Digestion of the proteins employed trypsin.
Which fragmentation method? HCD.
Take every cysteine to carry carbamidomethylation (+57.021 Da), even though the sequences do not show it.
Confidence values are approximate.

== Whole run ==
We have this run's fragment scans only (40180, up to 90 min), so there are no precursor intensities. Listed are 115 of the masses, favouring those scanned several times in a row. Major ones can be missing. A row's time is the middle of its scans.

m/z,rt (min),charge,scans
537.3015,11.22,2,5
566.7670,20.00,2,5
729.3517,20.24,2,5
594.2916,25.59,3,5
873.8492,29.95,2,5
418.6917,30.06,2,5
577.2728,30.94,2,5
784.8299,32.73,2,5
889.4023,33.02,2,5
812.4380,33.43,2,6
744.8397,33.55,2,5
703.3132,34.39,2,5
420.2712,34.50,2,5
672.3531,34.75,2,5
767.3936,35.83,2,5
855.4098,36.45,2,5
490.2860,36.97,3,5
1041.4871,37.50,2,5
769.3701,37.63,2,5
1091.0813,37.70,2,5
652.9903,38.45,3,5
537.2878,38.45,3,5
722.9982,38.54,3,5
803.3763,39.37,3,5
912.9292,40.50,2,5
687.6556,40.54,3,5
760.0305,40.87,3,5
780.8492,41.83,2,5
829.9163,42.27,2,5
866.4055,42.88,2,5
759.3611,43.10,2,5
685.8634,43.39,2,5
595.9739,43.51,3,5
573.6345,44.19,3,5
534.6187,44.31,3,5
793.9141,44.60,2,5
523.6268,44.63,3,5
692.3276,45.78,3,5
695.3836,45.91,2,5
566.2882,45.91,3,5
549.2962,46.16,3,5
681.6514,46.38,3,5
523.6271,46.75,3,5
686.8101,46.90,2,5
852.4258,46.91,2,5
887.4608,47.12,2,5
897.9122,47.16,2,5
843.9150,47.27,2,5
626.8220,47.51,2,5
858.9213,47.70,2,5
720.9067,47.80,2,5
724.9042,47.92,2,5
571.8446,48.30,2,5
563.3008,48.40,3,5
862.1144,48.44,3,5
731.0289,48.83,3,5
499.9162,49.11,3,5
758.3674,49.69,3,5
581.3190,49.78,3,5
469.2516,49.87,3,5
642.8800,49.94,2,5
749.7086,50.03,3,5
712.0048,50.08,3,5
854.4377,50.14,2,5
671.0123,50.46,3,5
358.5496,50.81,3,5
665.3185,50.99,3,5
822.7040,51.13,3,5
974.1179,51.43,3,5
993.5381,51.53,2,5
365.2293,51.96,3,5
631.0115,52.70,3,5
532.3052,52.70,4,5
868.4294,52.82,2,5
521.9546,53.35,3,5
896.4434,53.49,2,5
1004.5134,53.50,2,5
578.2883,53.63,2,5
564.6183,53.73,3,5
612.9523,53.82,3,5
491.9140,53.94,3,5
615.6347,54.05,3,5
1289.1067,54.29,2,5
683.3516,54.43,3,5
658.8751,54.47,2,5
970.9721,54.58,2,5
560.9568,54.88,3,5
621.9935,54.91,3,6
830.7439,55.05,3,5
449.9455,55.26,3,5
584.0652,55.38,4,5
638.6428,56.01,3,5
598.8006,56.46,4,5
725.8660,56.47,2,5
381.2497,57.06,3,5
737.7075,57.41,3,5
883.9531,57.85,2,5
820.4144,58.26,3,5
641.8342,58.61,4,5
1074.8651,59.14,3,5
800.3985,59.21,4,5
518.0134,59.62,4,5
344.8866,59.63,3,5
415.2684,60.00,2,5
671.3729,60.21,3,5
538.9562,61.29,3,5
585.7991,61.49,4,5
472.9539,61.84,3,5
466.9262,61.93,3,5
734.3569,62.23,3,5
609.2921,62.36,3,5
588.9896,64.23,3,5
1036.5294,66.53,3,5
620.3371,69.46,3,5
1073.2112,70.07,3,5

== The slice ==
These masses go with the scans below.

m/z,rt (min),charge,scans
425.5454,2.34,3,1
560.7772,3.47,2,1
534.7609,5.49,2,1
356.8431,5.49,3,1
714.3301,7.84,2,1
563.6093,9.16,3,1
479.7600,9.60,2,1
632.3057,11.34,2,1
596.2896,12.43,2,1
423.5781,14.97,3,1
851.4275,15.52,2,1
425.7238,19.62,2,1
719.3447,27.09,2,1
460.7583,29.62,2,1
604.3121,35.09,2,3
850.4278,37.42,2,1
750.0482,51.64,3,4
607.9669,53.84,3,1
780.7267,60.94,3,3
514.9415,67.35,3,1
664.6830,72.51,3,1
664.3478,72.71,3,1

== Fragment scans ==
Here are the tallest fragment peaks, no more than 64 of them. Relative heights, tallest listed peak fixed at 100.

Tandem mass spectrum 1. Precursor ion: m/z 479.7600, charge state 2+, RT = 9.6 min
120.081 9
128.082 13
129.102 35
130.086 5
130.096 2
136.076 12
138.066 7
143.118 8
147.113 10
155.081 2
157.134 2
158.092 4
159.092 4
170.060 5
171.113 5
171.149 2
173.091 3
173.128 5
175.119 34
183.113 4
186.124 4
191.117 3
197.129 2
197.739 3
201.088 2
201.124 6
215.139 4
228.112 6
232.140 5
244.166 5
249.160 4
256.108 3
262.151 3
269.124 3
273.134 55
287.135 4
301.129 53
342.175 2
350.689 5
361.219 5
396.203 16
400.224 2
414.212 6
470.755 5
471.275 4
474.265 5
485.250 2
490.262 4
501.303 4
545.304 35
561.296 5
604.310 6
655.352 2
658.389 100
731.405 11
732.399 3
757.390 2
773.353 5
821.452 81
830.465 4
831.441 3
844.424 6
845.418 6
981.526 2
Marked peaks: 136.076 [immonium Y] | 143.118 [internal-AV-CO] | 158.092 [y1-NH3] | 171.113 [internal-AV] | 175.119 [y1] | 273.134 [a2] | 287.135 [y2-NH3] | 301.129 [b2] | 396.203 [b3-H2O] | 414.212 [b3] | 470.755 [prec-H2O++] | 474.265 [y4] | 485.250 [b4] | 545.304 [y5] | 655.352 [b6] | 658.389 [y6] | 821.452 [y7]
Candidate: HYIAAVER
Confidence: 99%

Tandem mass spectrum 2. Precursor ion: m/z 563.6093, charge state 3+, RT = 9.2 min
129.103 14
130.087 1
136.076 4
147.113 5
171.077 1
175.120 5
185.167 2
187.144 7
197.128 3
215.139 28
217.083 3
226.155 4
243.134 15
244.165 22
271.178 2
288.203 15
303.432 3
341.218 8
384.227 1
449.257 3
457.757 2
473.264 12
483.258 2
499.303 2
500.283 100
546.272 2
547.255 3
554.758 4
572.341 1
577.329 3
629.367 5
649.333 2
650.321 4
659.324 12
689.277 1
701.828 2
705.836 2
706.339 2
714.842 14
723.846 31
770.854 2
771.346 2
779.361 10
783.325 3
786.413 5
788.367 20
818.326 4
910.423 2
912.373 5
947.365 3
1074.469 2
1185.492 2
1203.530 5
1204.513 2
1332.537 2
Marked peaks: 129.103 [y1-H2O] | 130.087 [y1-NH3] | 147.113 [y1] | 215.139 [a2] | 217.083 [internal-TD] | 226.155 [y2-H2O] | 243.134 [b2] | 244.165 [y2] | 384.227 [y4-H2O] | 572.341 [y6] | 629.367 [y7] | 650.321 [y14-H2O++] | 659.324 [y14++] | 714.842 [y15-H2O++] | 723.846 [y15++] | 779.361 [y16-H2O++] | 788.367 [y16++]
Candidate: IEEGSDRGTDGVAGTPK
Confidence: 99%

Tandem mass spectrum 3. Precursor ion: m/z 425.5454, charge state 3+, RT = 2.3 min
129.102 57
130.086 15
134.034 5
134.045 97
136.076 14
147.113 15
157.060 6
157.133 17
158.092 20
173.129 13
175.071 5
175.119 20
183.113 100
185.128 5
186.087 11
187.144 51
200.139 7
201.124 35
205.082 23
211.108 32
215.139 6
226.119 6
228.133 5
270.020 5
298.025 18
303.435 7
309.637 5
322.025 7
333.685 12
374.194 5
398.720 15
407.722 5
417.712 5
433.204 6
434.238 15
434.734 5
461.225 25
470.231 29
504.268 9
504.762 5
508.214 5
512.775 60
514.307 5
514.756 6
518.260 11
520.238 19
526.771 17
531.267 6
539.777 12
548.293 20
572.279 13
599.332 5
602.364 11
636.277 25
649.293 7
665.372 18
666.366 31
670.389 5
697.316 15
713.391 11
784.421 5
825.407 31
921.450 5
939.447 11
Marked peaks: -
Candidate: no confident match

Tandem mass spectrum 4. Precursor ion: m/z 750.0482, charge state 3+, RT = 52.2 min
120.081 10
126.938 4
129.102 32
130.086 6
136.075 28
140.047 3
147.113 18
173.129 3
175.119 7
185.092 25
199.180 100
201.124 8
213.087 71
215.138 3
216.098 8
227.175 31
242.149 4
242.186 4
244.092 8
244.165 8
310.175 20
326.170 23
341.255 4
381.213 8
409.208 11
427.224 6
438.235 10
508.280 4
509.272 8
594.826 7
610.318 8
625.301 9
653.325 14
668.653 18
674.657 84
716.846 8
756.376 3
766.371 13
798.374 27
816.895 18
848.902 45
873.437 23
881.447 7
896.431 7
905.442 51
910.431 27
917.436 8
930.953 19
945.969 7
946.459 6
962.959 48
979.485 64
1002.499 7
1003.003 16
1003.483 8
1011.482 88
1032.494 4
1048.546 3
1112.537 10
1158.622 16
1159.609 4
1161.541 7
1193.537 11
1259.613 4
Marked peaks: 129.102 [y1-H2O] | 130.086 [y1-NH3] | 136.075 [immonium Y] | 147.113 [y1] | 173.129 [internal-TV-CO] | 185.092 [internal-PD-CO] | 199.180 [a2] | 201.124 [internal-TV] | 213.087 [internal-PD] | 215.138 [internal-LT] | 216.098 [internal-NE-CO] | 227.175 [b2] | 244.092 [internal-NE] | 310.175 [y2] | 326.170 [internal-IPD] | 381.213 [y3] | 438.235 [y4] | 509.272 [y5] | 610.318 [y6] | 674.657 [y19+++] | 798.374 [y15++] | 848.902 [y16++] | 896.431 [y17-H2O++] | 905.442 [y17++] | 910.431 [y9] | 930.953 [y18-CH4SO++] | 962.959 [y18++] | 979.485 [y19-CH4SO++] | 1011.482 [y19++] | 1193.537 [y12]
Candidate: LIPDLTVM[Oxidation]RPADGNETAGAYK
Confidence: 99%

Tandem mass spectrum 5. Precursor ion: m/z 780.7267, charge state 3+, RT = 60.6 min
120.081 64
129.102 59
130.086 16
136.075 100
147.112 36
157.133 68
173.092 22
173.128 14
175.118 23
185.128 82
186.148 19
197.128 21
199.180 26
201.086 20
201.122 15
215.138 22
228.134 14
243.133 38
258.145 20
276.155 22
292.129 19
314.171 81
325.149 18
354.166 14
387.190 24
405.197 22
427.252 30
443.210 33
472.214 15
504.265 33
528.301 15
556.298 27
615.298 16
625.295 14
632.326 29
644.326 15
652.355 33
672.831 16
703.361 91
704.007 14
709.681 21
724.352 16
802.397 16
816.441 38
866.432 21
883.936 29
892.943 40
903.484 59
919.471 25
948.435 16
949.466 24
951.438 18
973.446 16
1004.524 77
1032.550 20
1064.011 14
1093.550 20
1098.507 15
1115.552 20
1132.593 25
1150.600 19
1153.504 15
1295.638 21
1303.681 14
Marked peaks: 120.081 [immonium F] | 129.102 [y1-H2O] | 130.086 [y1-NH3] | 136.075 [immonium Y] | 147.112 [y1] | 157.133 [a2] | 173.128 [internal-SL-CO] | 185.128 [b2] | 201.122 [internal-SL] | 215.138 [internal-LE-CO] | 228.134 [internal-QV] | 243.133 [internal-LE] | 258.145 [y2-H2O] | 276.155 [y2] | 292.129 [internal-YQ] | 314.171 [b3] | 387.190 [y3-H2O] | 405.197 [y3] | 427.252 [b4] | 504.265 [y4] | 528.301 [a5] | 556.298 [b5] | 615.298 [y5-NH3] | 632.326 [y5] | 703.361 [y6] | 816.441 [y7] | 883.936 [y16-H2O++] | 892.943 [y16++] | 903.484 [y8] | 1004.524 [y9] | 1115.552 [y10-NH3] | 1132.593 [y10] | 1295.638 [y11]
Candidate: ALELEPGSTFYQTSLAQVEEK
Confidence: 99%

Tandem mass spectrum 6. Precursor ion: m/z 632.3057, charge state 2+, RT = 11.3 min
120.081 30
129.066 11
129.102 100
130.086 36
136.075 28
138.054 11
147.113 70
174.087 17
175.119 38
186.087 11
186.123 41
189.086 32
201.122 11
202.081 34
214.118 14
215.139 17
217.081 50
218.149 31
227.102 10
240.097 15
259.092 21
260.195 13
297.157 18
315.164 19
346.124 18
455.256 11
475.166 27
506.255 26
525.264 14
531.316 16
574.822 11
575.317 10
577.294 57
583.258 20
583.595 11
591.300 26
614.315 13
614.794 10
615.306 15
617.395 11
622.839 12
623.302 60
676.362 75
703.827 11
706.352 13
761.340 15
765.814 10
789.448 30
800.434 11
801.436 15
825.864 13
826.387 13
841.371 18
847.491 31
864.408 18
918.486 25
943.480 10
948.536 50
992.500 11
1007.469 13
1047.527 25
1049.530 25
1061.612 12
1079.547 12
Marked peaks: 129.102 [y1-H2O] | 130.086 [y1-NH3] | 147.113 [y1] | 189.086 [a2] | 217.081 [b2] | 346.124 [b3] | 475.166 [b4] | 506.255 [y5] | 577.294 [y6] | 623.302 [prec-H2O++] | 676.362 [y7] | 789.448 [y8] | 918.486 [y9] | 1047.527 [y10]
Candidate: SEEEIVASQGSK
Confidence: 99%

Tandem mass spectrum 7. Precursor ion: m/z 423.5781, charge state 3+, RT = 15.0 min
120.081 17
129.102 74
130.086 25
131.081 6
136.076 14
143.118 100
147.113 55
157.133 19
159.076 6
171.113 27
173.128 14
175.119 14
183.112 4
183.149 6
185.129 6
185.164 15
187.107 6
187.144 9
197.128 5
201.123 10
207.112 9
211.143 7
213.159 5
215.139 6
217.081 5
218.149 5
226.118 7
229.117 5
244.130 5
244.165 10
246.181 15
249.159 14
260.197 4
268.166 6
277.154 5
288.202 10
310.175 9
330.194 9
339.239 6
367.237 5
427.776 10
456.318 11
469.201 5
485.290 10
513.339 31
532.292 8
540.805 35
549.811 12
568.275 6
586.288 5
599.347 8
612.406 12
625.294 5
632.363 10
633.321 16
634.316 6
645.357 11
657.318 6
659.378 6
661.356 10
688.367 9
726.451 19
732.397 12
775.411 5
Marked peaks: 129.102 [y1-H2O] | 130.086 [y1-NH3] | 143.118 [a2] | 147.113 [y1] | 171.113 [b2] | 183.149 [internal-PL-CO] | 185.164 [internal-LV-CO] | 201.123 [internal-VE-CO] | 211.143 [internal-PL] | 213.159 [internal-LV] | 229.117 [internal-VE] | 244.130 [internal-DK] | 246.181 [y2] | 268.166 [internal-GPL] | 427.776 [y8++] | 456.318 [y4] | 485.290 [y9++] | 513.339 [y5] | 540.805 [y10-H2O++] | 549.811 [y10++] | 599.347 [y11++] | 612.406 [y6] | 657.318 [b6] | 726.451 [y7]
Candidate: AVEDKNVGPLVK
Confidence: 99%

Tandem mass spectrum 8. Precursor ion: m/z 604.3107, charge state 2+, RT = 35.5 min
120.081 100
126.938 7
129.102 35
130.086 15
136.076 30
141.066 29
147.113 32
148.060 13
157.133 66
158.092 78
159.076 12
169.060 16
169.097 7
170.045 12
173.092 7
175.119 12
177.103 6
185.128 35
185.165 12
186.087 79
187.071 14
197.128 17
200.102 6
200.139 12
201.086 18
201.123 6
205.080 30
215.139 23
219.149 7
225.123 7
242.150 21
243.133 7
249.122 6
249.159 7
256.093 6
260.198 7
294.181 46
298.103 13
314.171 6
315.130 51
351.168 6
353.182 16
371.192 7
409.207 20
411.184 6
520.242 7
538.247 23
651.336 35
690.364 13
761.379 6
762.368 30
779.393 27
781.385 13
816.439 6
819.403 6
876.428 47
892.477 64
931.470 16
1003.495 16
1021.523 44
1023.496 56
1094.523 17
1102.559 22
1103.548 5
Marked peaks: 120.081 [immonium F] | 129.102 [y1-H2O] | 130.086 [y1-NH3] | 147.113 [y1] | 158.092 [a2] | 169.060 [b2-NH3] | 173.092 [internal-AE-CO] | 186.087 [b2] | 201.086 [internal-AE] | 215.139 [internal-EL-CO] | 225.123 [internal-EL-H2O] | 242.150 [internal-LQ] | 243.133 [internal-EL] | 294.181 [y2] | 298.103 [b3-NH3] | 314.171 [internal-AEL] | 315.130 [b3] | 353.182 [internal-ELQ-H2O] | 371.192 [internal-ELQ] | 409.207 [y3] | 411.184 [b4-NH3] | 520.242 [y4-H2O] | 538.247 [y4] | 651.336 [y5] | 761.379 [y6-H2O] | 762.368 [y6-NH3] | 779.393 [y6] | 892.477 [y7] | 1021.523 [y8]
Candidate: NAELQLEDFK with an M+1 precursor
Confidence: 90%

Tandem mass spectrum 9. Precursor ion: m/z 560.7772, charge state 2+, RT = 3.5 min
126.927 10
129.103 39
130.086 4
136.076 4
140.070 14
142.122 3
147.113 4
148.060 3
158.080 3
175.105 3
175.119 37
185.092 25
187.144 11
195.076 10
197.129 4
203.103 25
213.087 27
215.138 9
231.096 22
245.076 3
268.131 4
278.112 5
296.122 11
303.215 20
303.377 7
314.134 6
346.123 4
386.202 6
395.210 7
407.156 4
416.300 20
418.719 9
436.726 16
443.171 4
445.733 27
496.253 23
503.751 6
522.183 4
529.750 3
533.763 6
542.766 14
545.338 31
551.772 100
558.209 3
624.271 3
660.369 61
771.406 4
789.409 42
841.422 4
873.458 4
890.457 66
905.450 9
Marked peaks: 175.119 [y1] | 203.103 [a2] | 213.087 [b2-H2O] | 231.096 [b2] | 245.076 [internal-ED] | 303.215 [y2] | 314.134 [b3-H2O] | 346.123 [internal-TED] | 386.202 [y6-H2O++] | 395.210 [y6++] | 416.300 [y3] | 436.726 [y7-H2O++] | 443.171 [b4-H2O] | 445.733 [y7++] | 496.253 [y8++] | 545.338 [y4] | 551.772 [prec-H2O++] | 558.209 [b5-H2O] | 660.369 [y5] | 771.406 [y6-H2O] | 789.409 [y6] | 890.457 [y7]
Candidate: ETTEDEIKR
Confidence: 99%

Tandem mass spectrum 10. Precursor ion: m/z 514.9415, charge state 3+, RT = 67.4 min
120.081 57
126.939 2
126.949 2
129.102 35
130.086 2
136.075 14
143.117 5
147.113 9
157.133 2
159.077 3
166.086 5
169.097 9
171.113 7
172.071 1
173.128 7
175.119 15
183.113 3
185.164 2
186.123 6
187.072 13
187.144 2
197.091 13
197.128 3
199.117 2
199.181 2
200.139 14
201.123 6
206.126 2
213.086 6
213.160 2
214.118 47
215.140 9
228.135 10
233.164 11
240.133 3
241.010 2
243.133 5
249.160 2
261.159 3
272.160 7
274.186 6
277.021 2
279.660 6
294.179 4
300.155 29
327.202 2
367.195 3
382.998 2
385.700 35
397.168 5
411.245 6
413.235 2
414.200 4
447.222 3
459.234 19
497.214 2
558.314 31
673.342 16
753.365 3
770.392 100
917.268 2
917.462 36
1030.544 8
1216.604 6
Marked peaks: 120.081 [immonium F] | 143.117 [internal-LG-CO] | 159.077 [internal-GE-CO] | 171.113 [internal-LG] | 175.119 [y1] | 186.123 [a2] | 187.072 [internal-GE] | 197.091 [b2-NH3] | 200.139 [internal-NL-CO] | 206.126 [y3++] | 213.086 [internal-PD] | 214.118 [b2] | 215.140 [internal-EI-CO] | 228.135 [internal-NL] | 233.164 [internal-IF-CO] | 243.133 [internal-EI] | 261.159 [internal-IF] | 274.186 [y2] | 279.660 [y4++] | 300.155 [internal-LGE] | 327.202 [b3] | 367.195 [b4-NH3] | 385.700 [y6++] | 411.245 [y3] | 414.200 [internal-NLGE] | 447.222 [internal-GEIF] | 459.234 [y7++] | 497.214 [internal-PDFH] | 558.314 [y4] | 673.342 [y5] | 753.365 [y6-NH3] | 770.392 [y6] | 917.462 [y7] | 1030.544 [y8] | 1216.604 [y10]
Candidate: VNLGEIFPDFHVR
Confidence: 99%

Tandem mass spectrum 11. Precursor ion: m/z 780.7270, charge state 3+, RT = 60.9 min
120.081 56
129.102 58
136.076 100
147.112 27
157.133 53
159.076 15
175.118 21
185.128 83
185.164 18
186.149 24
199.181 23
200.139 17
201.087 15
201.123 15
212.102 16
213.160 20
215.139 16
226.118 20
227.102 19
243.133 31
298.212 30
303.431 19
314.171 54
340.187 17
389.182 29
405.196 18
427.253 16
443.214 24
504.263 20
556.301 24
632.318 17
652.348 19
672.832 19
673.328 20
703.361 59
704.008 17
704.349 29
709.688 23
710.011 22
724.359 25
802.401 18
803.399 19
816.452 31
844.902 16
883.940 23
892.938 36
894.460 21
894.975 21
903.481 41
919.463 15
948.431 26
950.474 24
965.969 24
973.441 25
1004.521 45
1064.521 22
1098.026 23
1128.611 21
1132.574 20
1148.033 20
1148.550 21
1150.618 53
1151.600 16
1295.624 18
The same precursor as scan 5 and at about the same time. The peaks in common include scan 5's y5, y6, y7, y8, y9, y10, y11 and y16++.
Marked peaks: 120.081 [immonium F] | 129.102 [y1-H2O] | 136.076 [immonium Y] | 147.112 [y1] | 157.133 [a2] | 185.128 [b2] | 201.123 [internal-SL] | 215.139 [internal-LE-CO] | 227.102 [internal-EP] | 243.133 [internal-LE] | 314.171 [b3] | 340.187 [internal-LEP] | 405.196 [y3] | 427.253 [b4] | 504.263 [y4] | 556.301 [b5] | 632.318 [y5] | 703.361 [y6] | 816.452 [y7] | 883.940 [y16-H2O++] | 892.938 [y16++] | 903.481 [y8] | 1004.521 [y9] | 1132.574 [y10] | 1295.624 [y11]
Candidate: ALELEPGSTFYQTSLAQVEEK
Confidence: 99%

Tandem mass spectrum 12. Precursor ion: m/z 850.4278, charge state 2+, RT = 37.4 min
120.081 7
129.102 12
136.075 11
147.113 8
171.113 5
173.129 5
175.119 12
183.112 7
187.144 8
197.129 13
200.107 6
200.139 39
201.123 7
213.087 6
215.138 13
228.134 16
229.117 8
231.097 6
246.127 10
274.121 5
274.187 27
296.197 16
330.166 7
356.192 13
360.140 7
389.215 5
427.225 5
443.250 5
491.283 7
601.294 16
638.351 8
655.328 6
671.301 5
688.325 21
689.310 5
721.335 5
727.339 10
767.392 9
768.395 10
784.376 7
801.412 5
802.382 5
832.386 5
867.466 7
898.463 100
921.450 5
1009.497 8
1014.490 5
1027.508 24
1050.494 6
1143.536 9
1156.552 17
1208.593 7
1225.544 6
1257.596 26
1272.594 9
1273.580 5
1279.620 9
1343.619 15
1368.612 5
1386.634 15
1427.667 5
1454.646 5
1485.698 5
Marked peaks: 173.129 [internal-TV-CO] | 175.119 [y1] | 183.112 [internal-TV-H2O] | 187.144 [a2] | 197.129 [b2-H2O] | 201.123 [internal-TV] | 213.087 [internal-PD] | 215.138 [b2] | 229.117 [internal-VE] | 231.097 [internal-ET] | 274.187 [y2] | 296.197 [b3-H2O] | 330.166 [internal-TVE] | 360.140 [internal-ETE] | 389.215 [y3] | 443.250 [b4] | 601.294 [y5] | 655.328 [b6-H2O] | 671.301 [y6-NH3] | 688.325 [y6] | 784.376 [b7-H2O] | 801.412 [y7] | 802.382 [b7] | 898.463 [y8] | 1009.497 [y9-H2O] | 1027.508 [y9] | 1156.552 [y10] | 1257.596 [y11] | 1386.634 [y12] | 1485.698 [y13]
Candidate: ITVETEEPISPDDVR
Confidence: 99%

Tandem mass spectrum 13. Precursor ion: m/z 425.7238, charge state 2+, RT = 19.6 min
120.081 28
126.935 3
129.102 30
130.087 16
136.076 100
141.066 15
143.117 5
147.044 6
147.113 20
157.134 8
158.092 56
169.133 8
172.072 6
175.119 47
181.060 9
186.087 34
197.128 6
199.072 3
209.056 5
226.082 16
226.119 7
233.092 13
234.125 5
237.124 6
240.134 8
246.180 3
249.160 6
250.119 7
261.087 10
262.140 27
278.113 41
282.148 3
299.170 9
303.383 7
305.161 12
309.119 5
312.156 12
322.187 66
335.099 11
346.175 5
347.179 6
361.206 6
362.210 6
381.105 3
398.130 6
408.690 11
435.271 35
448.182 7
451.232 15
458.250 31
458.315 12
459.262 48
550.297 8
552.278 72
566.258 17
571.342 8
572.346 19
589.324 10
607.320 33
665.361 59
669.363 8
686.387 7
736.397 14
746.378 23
Marked peaks: 120.081 [immonium F] | 158.092 [a2] | 175.119 [y1] | 186.087 [b2] | 282.148 [b3-NH3] | 299.170 [b3] | 305.161 [y2-NH3] | 322.187 [y2] | 451.232 [y3] | 552.278 [y4] | 665.361 [y5] | 736.397 [y6]
Candidate: NAITEFR
Confidence: 99%

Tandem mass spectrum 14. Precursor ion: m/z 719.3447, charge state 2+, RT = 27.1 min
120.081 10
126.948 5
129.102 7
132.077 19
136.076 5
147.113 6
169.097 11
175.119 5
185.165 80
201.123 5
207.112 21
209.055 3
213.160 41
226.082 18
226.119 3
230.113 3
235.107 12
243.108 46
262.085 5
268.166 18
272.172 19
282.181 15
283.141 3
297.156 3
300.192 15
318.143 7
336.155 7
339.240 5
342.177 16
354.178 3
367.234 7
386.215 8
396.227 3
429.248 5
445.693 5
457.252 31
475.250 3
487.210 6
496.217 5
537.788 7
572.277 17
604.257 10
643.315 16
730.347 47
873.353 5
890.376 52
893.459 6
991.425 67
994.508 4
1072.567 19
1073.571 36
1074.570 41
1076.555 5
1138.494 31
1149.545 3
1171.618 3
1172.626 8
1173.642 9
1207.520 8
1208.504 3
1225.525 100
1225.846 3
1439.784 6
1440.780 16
Marked peaks: 120.081 [immonium F] | 175.119 [y1] | 185.165 [a2] | 201.123 [internal-IS] | 207.112 [internal-SF-CO] | 213.160 [b2] | 235.107 [internal-SF] | 262.085 [internal-TC] | 272.172 [y2] | 282.181 [b3-H2O] | 283.141 [internal-ANP] | 300.192 [b3] | 318.143 [internal-SFT-H2O] | 336.155 [internal-SFT] | 386.215 [y3] | 429.248 [b4-H2O] | 445.693 [y8++] | 457.252 [y4] | 487.210 [y9-H2O++] | 496.217 [y9++] | 572.277 [y5] | 604.257 [y11-H2O++] | 643.315 [y6] | 730.347 [y7] | 873.353 [y8-NH3] | 890.376 [y8] | 991.425 [y9] | 1138.494 [y10] | 1207.520 [y11-H2O] | 1208.504 [y11-NH3] | 1225.525 [y11]
Candidate: VISFTCSADANPR
Confidence: 99%

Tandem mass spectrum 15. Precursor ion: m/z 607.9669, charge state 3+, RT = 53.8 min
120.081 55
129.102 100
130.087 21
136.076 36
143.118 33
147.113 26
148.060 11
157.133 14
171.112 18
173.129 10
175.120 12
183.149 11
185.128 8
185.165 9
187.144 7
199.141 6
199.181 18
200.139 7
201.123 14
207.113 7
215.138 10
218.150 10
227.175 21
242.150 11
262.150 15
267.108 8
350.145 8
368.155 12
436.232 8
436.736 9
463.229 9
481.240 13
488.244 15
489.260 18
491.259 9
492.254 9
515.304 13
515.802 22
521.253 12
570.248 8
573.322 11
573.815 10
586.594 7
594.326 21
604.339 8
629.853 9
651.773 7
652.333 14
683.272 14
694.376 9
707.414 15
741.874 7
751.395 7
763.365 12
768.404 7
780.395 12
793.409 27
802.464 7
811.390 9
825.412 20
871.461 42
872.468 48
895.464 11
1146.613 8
Marked peaks: 120.081 [immonium F] | 129.102 [y1-H2O] | 130.087 [y1-NH3] | 136.076 [immonium Y] | 147.113 [y1] | 200.139 [y2-H2O] | 201.123 [y2-NH3] | 218.150 [y2] | 489.260 [y5] | 491.259 [b4] | 604.339 [b5] | 652.333 [y6] | 763.365 [y7-NH3] | 780.395 [y7] | 895.464 [b8]
Candidate: KFNTLFSGM[Oxidation]QYAEAAK
Confidence: 99%

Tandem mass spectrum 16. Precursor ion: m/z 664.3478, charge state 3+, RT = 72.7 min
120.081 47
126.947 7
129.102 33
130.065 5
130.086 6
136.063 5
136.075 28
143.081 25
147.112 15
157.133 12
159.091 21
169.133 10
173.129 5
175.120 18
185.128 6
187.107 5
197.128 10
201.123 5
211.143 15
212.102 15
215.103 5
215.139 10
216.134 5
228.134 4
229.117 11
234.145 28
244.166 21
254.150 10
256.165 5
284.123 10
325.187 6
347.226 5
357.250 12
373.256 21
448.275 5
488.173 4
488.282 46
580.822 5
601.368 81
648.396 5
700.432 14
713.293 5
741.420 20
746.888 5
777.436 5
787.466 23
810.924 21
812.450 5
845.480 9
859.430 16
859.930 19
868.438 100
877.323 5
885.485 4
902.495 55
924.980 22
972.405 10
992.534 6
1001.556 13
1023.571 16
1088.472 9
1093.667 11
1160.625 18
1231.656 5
Marked peaks: 120.081 [immonium F] | 129.102 [y1-H2O] | 130.086 [y1-NH3] | 143.081 [b2] | 147.112 [y1] | 216.134 [y2-H2O] | 234.145 [y2] | 256.165 [b3] | 347.226 [y3] | 448.275 [y4] | 580.822 [y10++] | 648.396 [y6] | 746.888 [y13++] | 777.436 [y7] | 810.924 [y15++] | 859.430 [y16-H2O++] | 859.930 [y16-NH3++] | 868.438 [y16++] | 924.980 [y17++] | 1023.571 [y9] | 1160.625 [y10] | 1231.656 [y11]
Candidate: AALN[Deamidated]GANFAHFVESLTISK
Confidence: 90%

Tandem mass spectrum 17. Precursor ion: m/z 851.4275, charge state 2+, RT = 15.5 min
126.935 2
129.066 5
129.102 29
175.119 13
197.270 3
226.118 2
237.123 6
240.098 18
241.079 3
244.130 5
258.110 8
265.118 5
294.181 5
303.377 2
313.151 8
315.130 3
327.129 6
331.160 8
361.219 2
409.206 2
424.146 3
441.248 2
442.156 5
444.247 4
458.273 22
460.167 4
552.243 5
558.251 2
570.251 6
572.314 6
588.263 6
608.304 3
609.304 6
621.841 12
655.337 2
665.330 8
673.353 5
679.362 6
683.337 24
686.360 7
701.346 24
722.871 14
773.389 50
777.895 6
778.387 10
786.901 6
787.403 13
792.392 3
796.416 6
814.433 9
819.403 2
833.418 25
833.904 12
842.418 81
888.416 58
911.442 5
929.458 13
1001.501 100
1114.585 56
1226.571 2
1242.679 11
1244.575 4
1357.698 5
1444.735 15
Marked peaks: 175.119 [y1] | 240.098 [b2-H2O] | 241.079 [b2-NH3] | 244.130 [internal-DK] | 258.110 [b2] | 313.151 [internal-SDK-H2O] | 327.129 [b3-H2O] | 331.160 [internal-SDK] | 361.219 [y3] | 441.248 [y4-NH3] | 442.156 [b4-H2O] | 444.247 [internal-SDKI] | 458.273 [y4] | 460.167 [b4] | 570.251 [b5-H2O] | 572.314 [y5] | 588.263 [b5] | 621.841 [y11++] | 673.353 [a6] | 679.362 [y12++] | 683.337 [b6-H2O] | 686.360 [y6] | 701.346 [b6] | 722.871 [y13++] | 773.389 [y7] | 777.895 [y14-H2O++] | 778.387 [y14-NH3++] | 786.901 [y14++] | 796.416 [b7-H2O] | 814.433 [b7] | 842.418 [prec-H2O++] | 888.416 [y8] | 911.442 [b8-H2O] | 929.458 [b8] | 1001.501 [y9] | 1114.585 [y10] | 1226.571 [b11-H2O] | 1242.679 [y11] | 1244.575 [b11] | 1357.698 [y12] | 1444.735 [y13]
Candidate: EQSDKIIDSNNPSVR
Confidence: 99%

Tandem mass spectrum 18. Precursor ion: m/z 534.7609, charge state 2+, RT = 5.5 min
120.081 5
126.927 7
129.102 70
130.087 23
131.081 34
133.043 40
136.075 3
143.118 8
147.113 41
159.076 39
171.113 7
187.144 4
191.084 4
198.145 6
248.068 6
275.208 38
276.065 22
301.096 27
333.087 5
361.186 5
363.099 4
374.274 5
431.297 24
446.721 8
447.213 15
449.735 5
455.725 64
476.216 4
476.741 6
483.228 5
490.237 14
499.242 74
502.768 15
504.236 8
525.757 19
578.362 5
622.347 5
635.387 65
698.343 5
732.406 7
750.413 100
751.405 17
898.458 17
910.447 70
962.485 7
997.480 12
Marked peaks: 120.081 [immonium F] | 129.102 [y1-H2O] | 130.087 [y1-NH3] | 131.081 [a2] | 133.043 [immonium C(cam)] | 147.113 [y1] | 159.076 [b2] | 248.068 [internal-SC] | 275.208 [y2] | 276.065 [internal-CD] | 301.096 [b3-H2O] | 333.087 [internal-CDG] | 361.186 [internal-GFGV] | 363.099 [internal-SCD] | 374.274 [y3] | 431.297 [y4] | 446.721 [y8-H2O++] | 447.213 [y8-NH3++] | 455.725 [y8++] | 490.237 [y9-H2O++] | 499.242 [y9++] | 525.757 [prec-H2O++] | 578.362 [y5] | 635.387 [y6] | 732.406 [y7-H2O] | 750.413 [y7] | 910.447 [y8] | 997.480 [y9]
Candidate: ASCDGFGVKK
Confidence: 99%

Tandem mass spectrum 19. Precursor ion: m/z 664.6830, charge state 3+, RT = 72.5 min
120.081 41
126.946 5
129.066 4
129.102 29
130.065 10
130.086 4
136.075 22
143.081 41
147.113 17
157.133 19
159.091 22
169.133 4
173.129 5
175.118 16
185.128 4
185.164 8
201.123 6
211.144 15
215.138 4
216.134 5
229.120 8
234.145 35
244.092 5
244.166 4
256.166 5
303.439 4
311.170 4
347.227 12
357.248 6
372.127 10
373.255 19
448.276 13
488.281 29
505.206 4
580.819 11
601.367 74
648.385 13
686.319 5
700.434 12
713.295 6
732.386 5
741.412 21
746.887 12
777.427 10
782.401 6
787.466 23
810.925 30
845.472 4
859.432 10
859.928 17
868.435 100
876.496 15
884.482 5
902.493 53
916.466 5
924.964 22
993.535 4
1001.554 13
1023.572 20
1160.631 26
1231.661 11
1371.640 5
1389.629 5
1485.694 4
Marked peaks: 120.081 [immonium F] | 129.066 [internal-GA] | 129.102 [y1-H2O] | 130.086 [y1-NH3] | 143.081 [b2] | 147.113 [y1] | 157.133 [internal-AL-CO] | 173.129 [internal-SL-CO] | 185.128 [internal-AL] | 201.123 [internal-SL] | 215.138 [internal-LT] | 216.134 [y2-H2O] | 229.120 [internal-LN[Deamidated]] | 234.145 [y2] | 244.092 [internal-N[Deamidated]GA] | 256.166 [b3] | 347.227 [y3] | 448.276 [y4] | 580.819 [y10++] | 648.385 [y6] | 746.887 [y13++] | 777.427 [y7] | 782.401 [y14++] | 810.925 [y15++] | 859.432 [y16-H2O++] | 859.928 [y16-NH3++] | 868.435 [y16++] | 876.496 [y8] | 916.466 [y17-NH3++] | 924.964 [y17++] | 1023.572 [y9] | 1160.631 [y10] | 1231.661 [y11]
Candidate: AALN[Deamidated]GANFAHFVESLTISK with an M+1 precursor
Confidence: 90%

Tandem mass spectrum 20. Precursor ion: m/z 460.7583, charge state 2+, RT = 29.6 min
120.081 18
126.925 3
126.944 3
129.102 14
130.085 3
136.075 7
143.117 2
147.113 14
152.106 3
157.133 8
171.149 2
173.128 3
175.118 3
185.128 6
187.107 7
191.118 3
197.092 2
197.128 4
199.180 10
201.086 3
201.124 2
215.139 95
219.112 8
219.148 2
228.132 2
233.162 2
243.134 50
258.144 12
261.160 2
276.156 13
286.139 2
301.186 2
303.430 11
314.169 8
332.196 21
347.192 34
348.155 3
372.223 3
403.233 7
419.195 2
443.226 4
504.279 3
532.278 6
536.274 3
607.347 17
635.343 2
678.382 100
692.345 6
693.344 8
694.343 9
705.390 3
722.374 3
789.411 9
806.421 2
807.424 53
Marked peaks: 120.081 [immonium F] | 129.102 [y1-H2O] | 130.085 [y1-NH3] | 147.113 [y1] | 157.133 [internal-LA-CO] | 185.128 [internal-LA] | 191.118 [internal-AF-CO] | 201.086 [internal-EA] | 215.139 [a2] | 219.112 [internal-AF] | 233.162 [internal-FL-CO] | 243.134 [b2] | 258.144 [y2-H2O] | 261.160 [internal-FL] | 276.156 [y2] | 314.169 [b3] | 332.196 [internal-AFL] | 347.192 [y3] | 348.155 [internal-EAF] | 403.233 [internal-AFLA] | 443.226 [b4-H2O] | 607.347 [y5] | 678.382 [y6] | 789.411 [y7-H2O] | 807.424 [y7]
Candidate: LEAFLAEK
Confidence: 99%

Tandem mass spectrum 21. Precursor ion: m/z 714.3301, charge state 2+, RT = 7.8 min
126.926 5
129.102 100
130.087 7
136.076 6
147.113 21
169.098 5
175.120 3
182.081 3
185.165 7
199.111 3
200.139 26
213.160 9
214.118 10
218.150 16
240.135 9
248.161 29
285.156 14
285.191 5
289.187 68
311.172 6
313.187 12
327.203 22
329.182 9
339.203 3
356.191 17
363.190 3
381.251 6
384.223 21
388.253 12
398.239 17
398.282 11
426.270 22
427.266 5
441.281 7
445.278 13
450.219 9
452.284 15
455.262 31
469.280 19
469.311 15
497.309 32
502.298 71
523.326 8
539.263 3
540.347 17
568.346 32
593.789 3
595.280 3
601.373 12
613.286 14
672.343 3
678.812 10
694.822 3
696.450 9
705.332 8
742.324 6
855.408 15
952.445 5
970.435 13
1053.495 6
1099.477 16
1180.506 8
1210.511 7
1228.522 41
Marked peaks: 129.102 [y1-H2O] | 130.087 [y1-NH3] | 136.076 [immonium Y] | 147.113 [y1] | 200.139 [b2] | 248.161 [y2] | 311.172 [b3-H2O] | 329.182 [b3] | 363.190 [y3] | 450.219 [y4] | 613.286 [y5] | 678.812 [y11++] | 705.332 [prec-H2O++] | 742.324 [y6] | 855.408 [y7] | 970.435 [y8] | 1099.477 [y9] | 1180.506 [b10] | 1210.511 [y10-H2O] | 1228.522 [y10]
Candidate: AKEEDLEYSDTK
Confidence: 99%

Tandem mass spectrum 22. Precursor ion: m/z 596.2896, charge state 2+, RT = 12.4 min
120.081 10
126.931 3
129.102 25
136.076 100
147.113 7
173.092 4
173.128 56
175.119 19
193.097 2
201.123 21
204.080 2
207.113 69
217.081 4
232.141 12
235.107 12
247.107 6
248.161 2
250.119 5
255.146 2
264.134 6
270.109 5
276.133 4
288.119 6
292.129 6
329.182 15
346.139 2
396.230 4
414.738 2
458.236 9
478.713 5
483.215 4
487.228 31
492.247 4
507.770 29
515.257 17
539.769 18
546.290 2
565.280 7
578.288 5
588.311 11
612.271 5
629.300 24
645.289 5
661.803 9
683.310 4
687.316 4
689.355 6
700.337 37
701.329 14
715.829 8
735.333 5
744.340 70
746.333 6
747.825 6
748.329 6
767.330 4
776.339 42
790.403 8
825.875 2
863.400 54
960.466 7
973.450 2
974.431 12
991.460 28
Marked peaks: 136.076 [immonium Y] | 173.128 [a2] | 175.119 [y1] | 201.123 [b2] | 207.113 [internal-YA-CO] | 232.141 [y2] | 235.107 [internal-YA] | 264.134 [internal-QY-CO] | 292.129 [internal-QY] | 329.182 [b3] | 458.236 [y4] | 487.228 [y9-H2O++] | 492.247 [b4] | 515.257 [y5] | 612.271 [y6-NH3] | 629.300 [y6] | 683.310 [y7-NH3] | 700.337 [y7] | 863.400 [y8] | 973.450 [y9-H2O] | 974.431 [y9-NH3] | 991.460 [y9]
Candidate: SIQYANGPEGR
Confidence: 99%

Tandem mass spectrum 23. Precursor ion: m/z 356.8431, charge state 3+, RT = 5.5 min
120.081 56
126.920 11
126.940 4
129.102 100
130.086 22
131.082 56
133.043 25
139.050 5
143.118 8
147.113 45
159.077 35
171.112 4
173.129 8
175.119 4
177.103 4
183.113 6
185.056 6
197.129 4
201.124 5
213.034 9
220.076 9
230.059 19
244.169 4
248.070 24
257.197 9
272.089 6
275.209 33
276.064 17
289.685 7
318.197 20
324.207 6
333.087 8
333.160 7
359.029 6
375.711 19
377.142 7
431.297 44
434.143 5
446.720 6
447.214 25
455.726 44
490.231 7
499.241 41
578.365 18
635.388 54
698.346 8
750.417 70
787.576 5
Same neutral mass as scan 18, at another charge and at about the same time. The peaks in common include scan 18's y1, y2, y4, y5, y6, y7, y8++ and y9++.
Marked peaks: 120.081 [immonium F] | 129.102 [y1-H2O] | 130.086 [y1-NH3] | 131.082 [a2] | 133.043 [immonium C(cam)] | 147.113 [y1] | 159.077 [b2] | 220.076 [internal-SC-CO] | 230.059 [internal-SC-H2O] | 248.070 [internal-SC] | 257.197 [y2-H2O] | 275.209 [y2] | 276.064 [internal-CD] | 289.685 [y5++] | 318.197 [y6++] | 333.087 [internal-CDG] | 375.711 [y7++] | 377.142 [internal-DGFG] | 431.297 [y4] | 446.720 [y8-H2O++] | 447.214 [y8-NH3++] | 455.726 [y8++] | 490.231 [y9-H2O++] | 499.241 [y9++] | 578.365 [y5] | 635.388 [y6] | 750.417 [y7]
Candidate: ASCDGFGVKK
Confidence: 99%

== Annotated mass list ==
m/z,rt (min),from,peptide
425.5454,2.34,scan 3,not assigned
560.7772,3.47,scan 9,ETTEDEIKR
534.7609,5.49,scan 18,ASCDGFGVKK
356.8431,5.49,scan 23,ASCDGFGVKK
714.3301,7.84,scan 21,AKEEDLEYSDTK
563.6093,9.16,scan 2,IEEGSDRGTDGVAGTPK
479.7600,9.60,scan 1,HYIAAVER
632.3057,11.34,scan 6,SEEEIVASQGSK
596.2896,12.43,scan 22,SIQYANGPEGR
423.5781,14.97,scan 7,AVEDKNVGPLVK
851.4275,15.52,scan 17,EQSDKIIDSNNPSVR
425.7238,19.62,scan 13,NAITEFR
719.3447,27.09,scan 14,VISFTCSADANPR
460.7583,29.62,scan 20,LEAFLAEK
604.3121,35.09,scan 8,NAELQLEDFK with an M+1 precursor
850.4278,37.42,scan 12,ITVETEEPISPDDVR
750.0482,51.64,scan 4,LIPDLTVM[Oxidation]RPADGNETAGAYK
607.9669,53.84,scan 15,KFNTLFSGM[Oxidation]QYAEAAK
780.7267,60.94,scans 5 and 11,ALELEPGSTFYQTSLAQVEEK
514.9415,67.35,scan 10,VNLGEIFPDFHVR
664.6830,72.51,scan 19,AALN[Deamidated]GANFAHFVESLTISK with an M+1 precursor
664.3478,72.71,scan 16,AALN[Deamidated]GANFAHFVESLTISK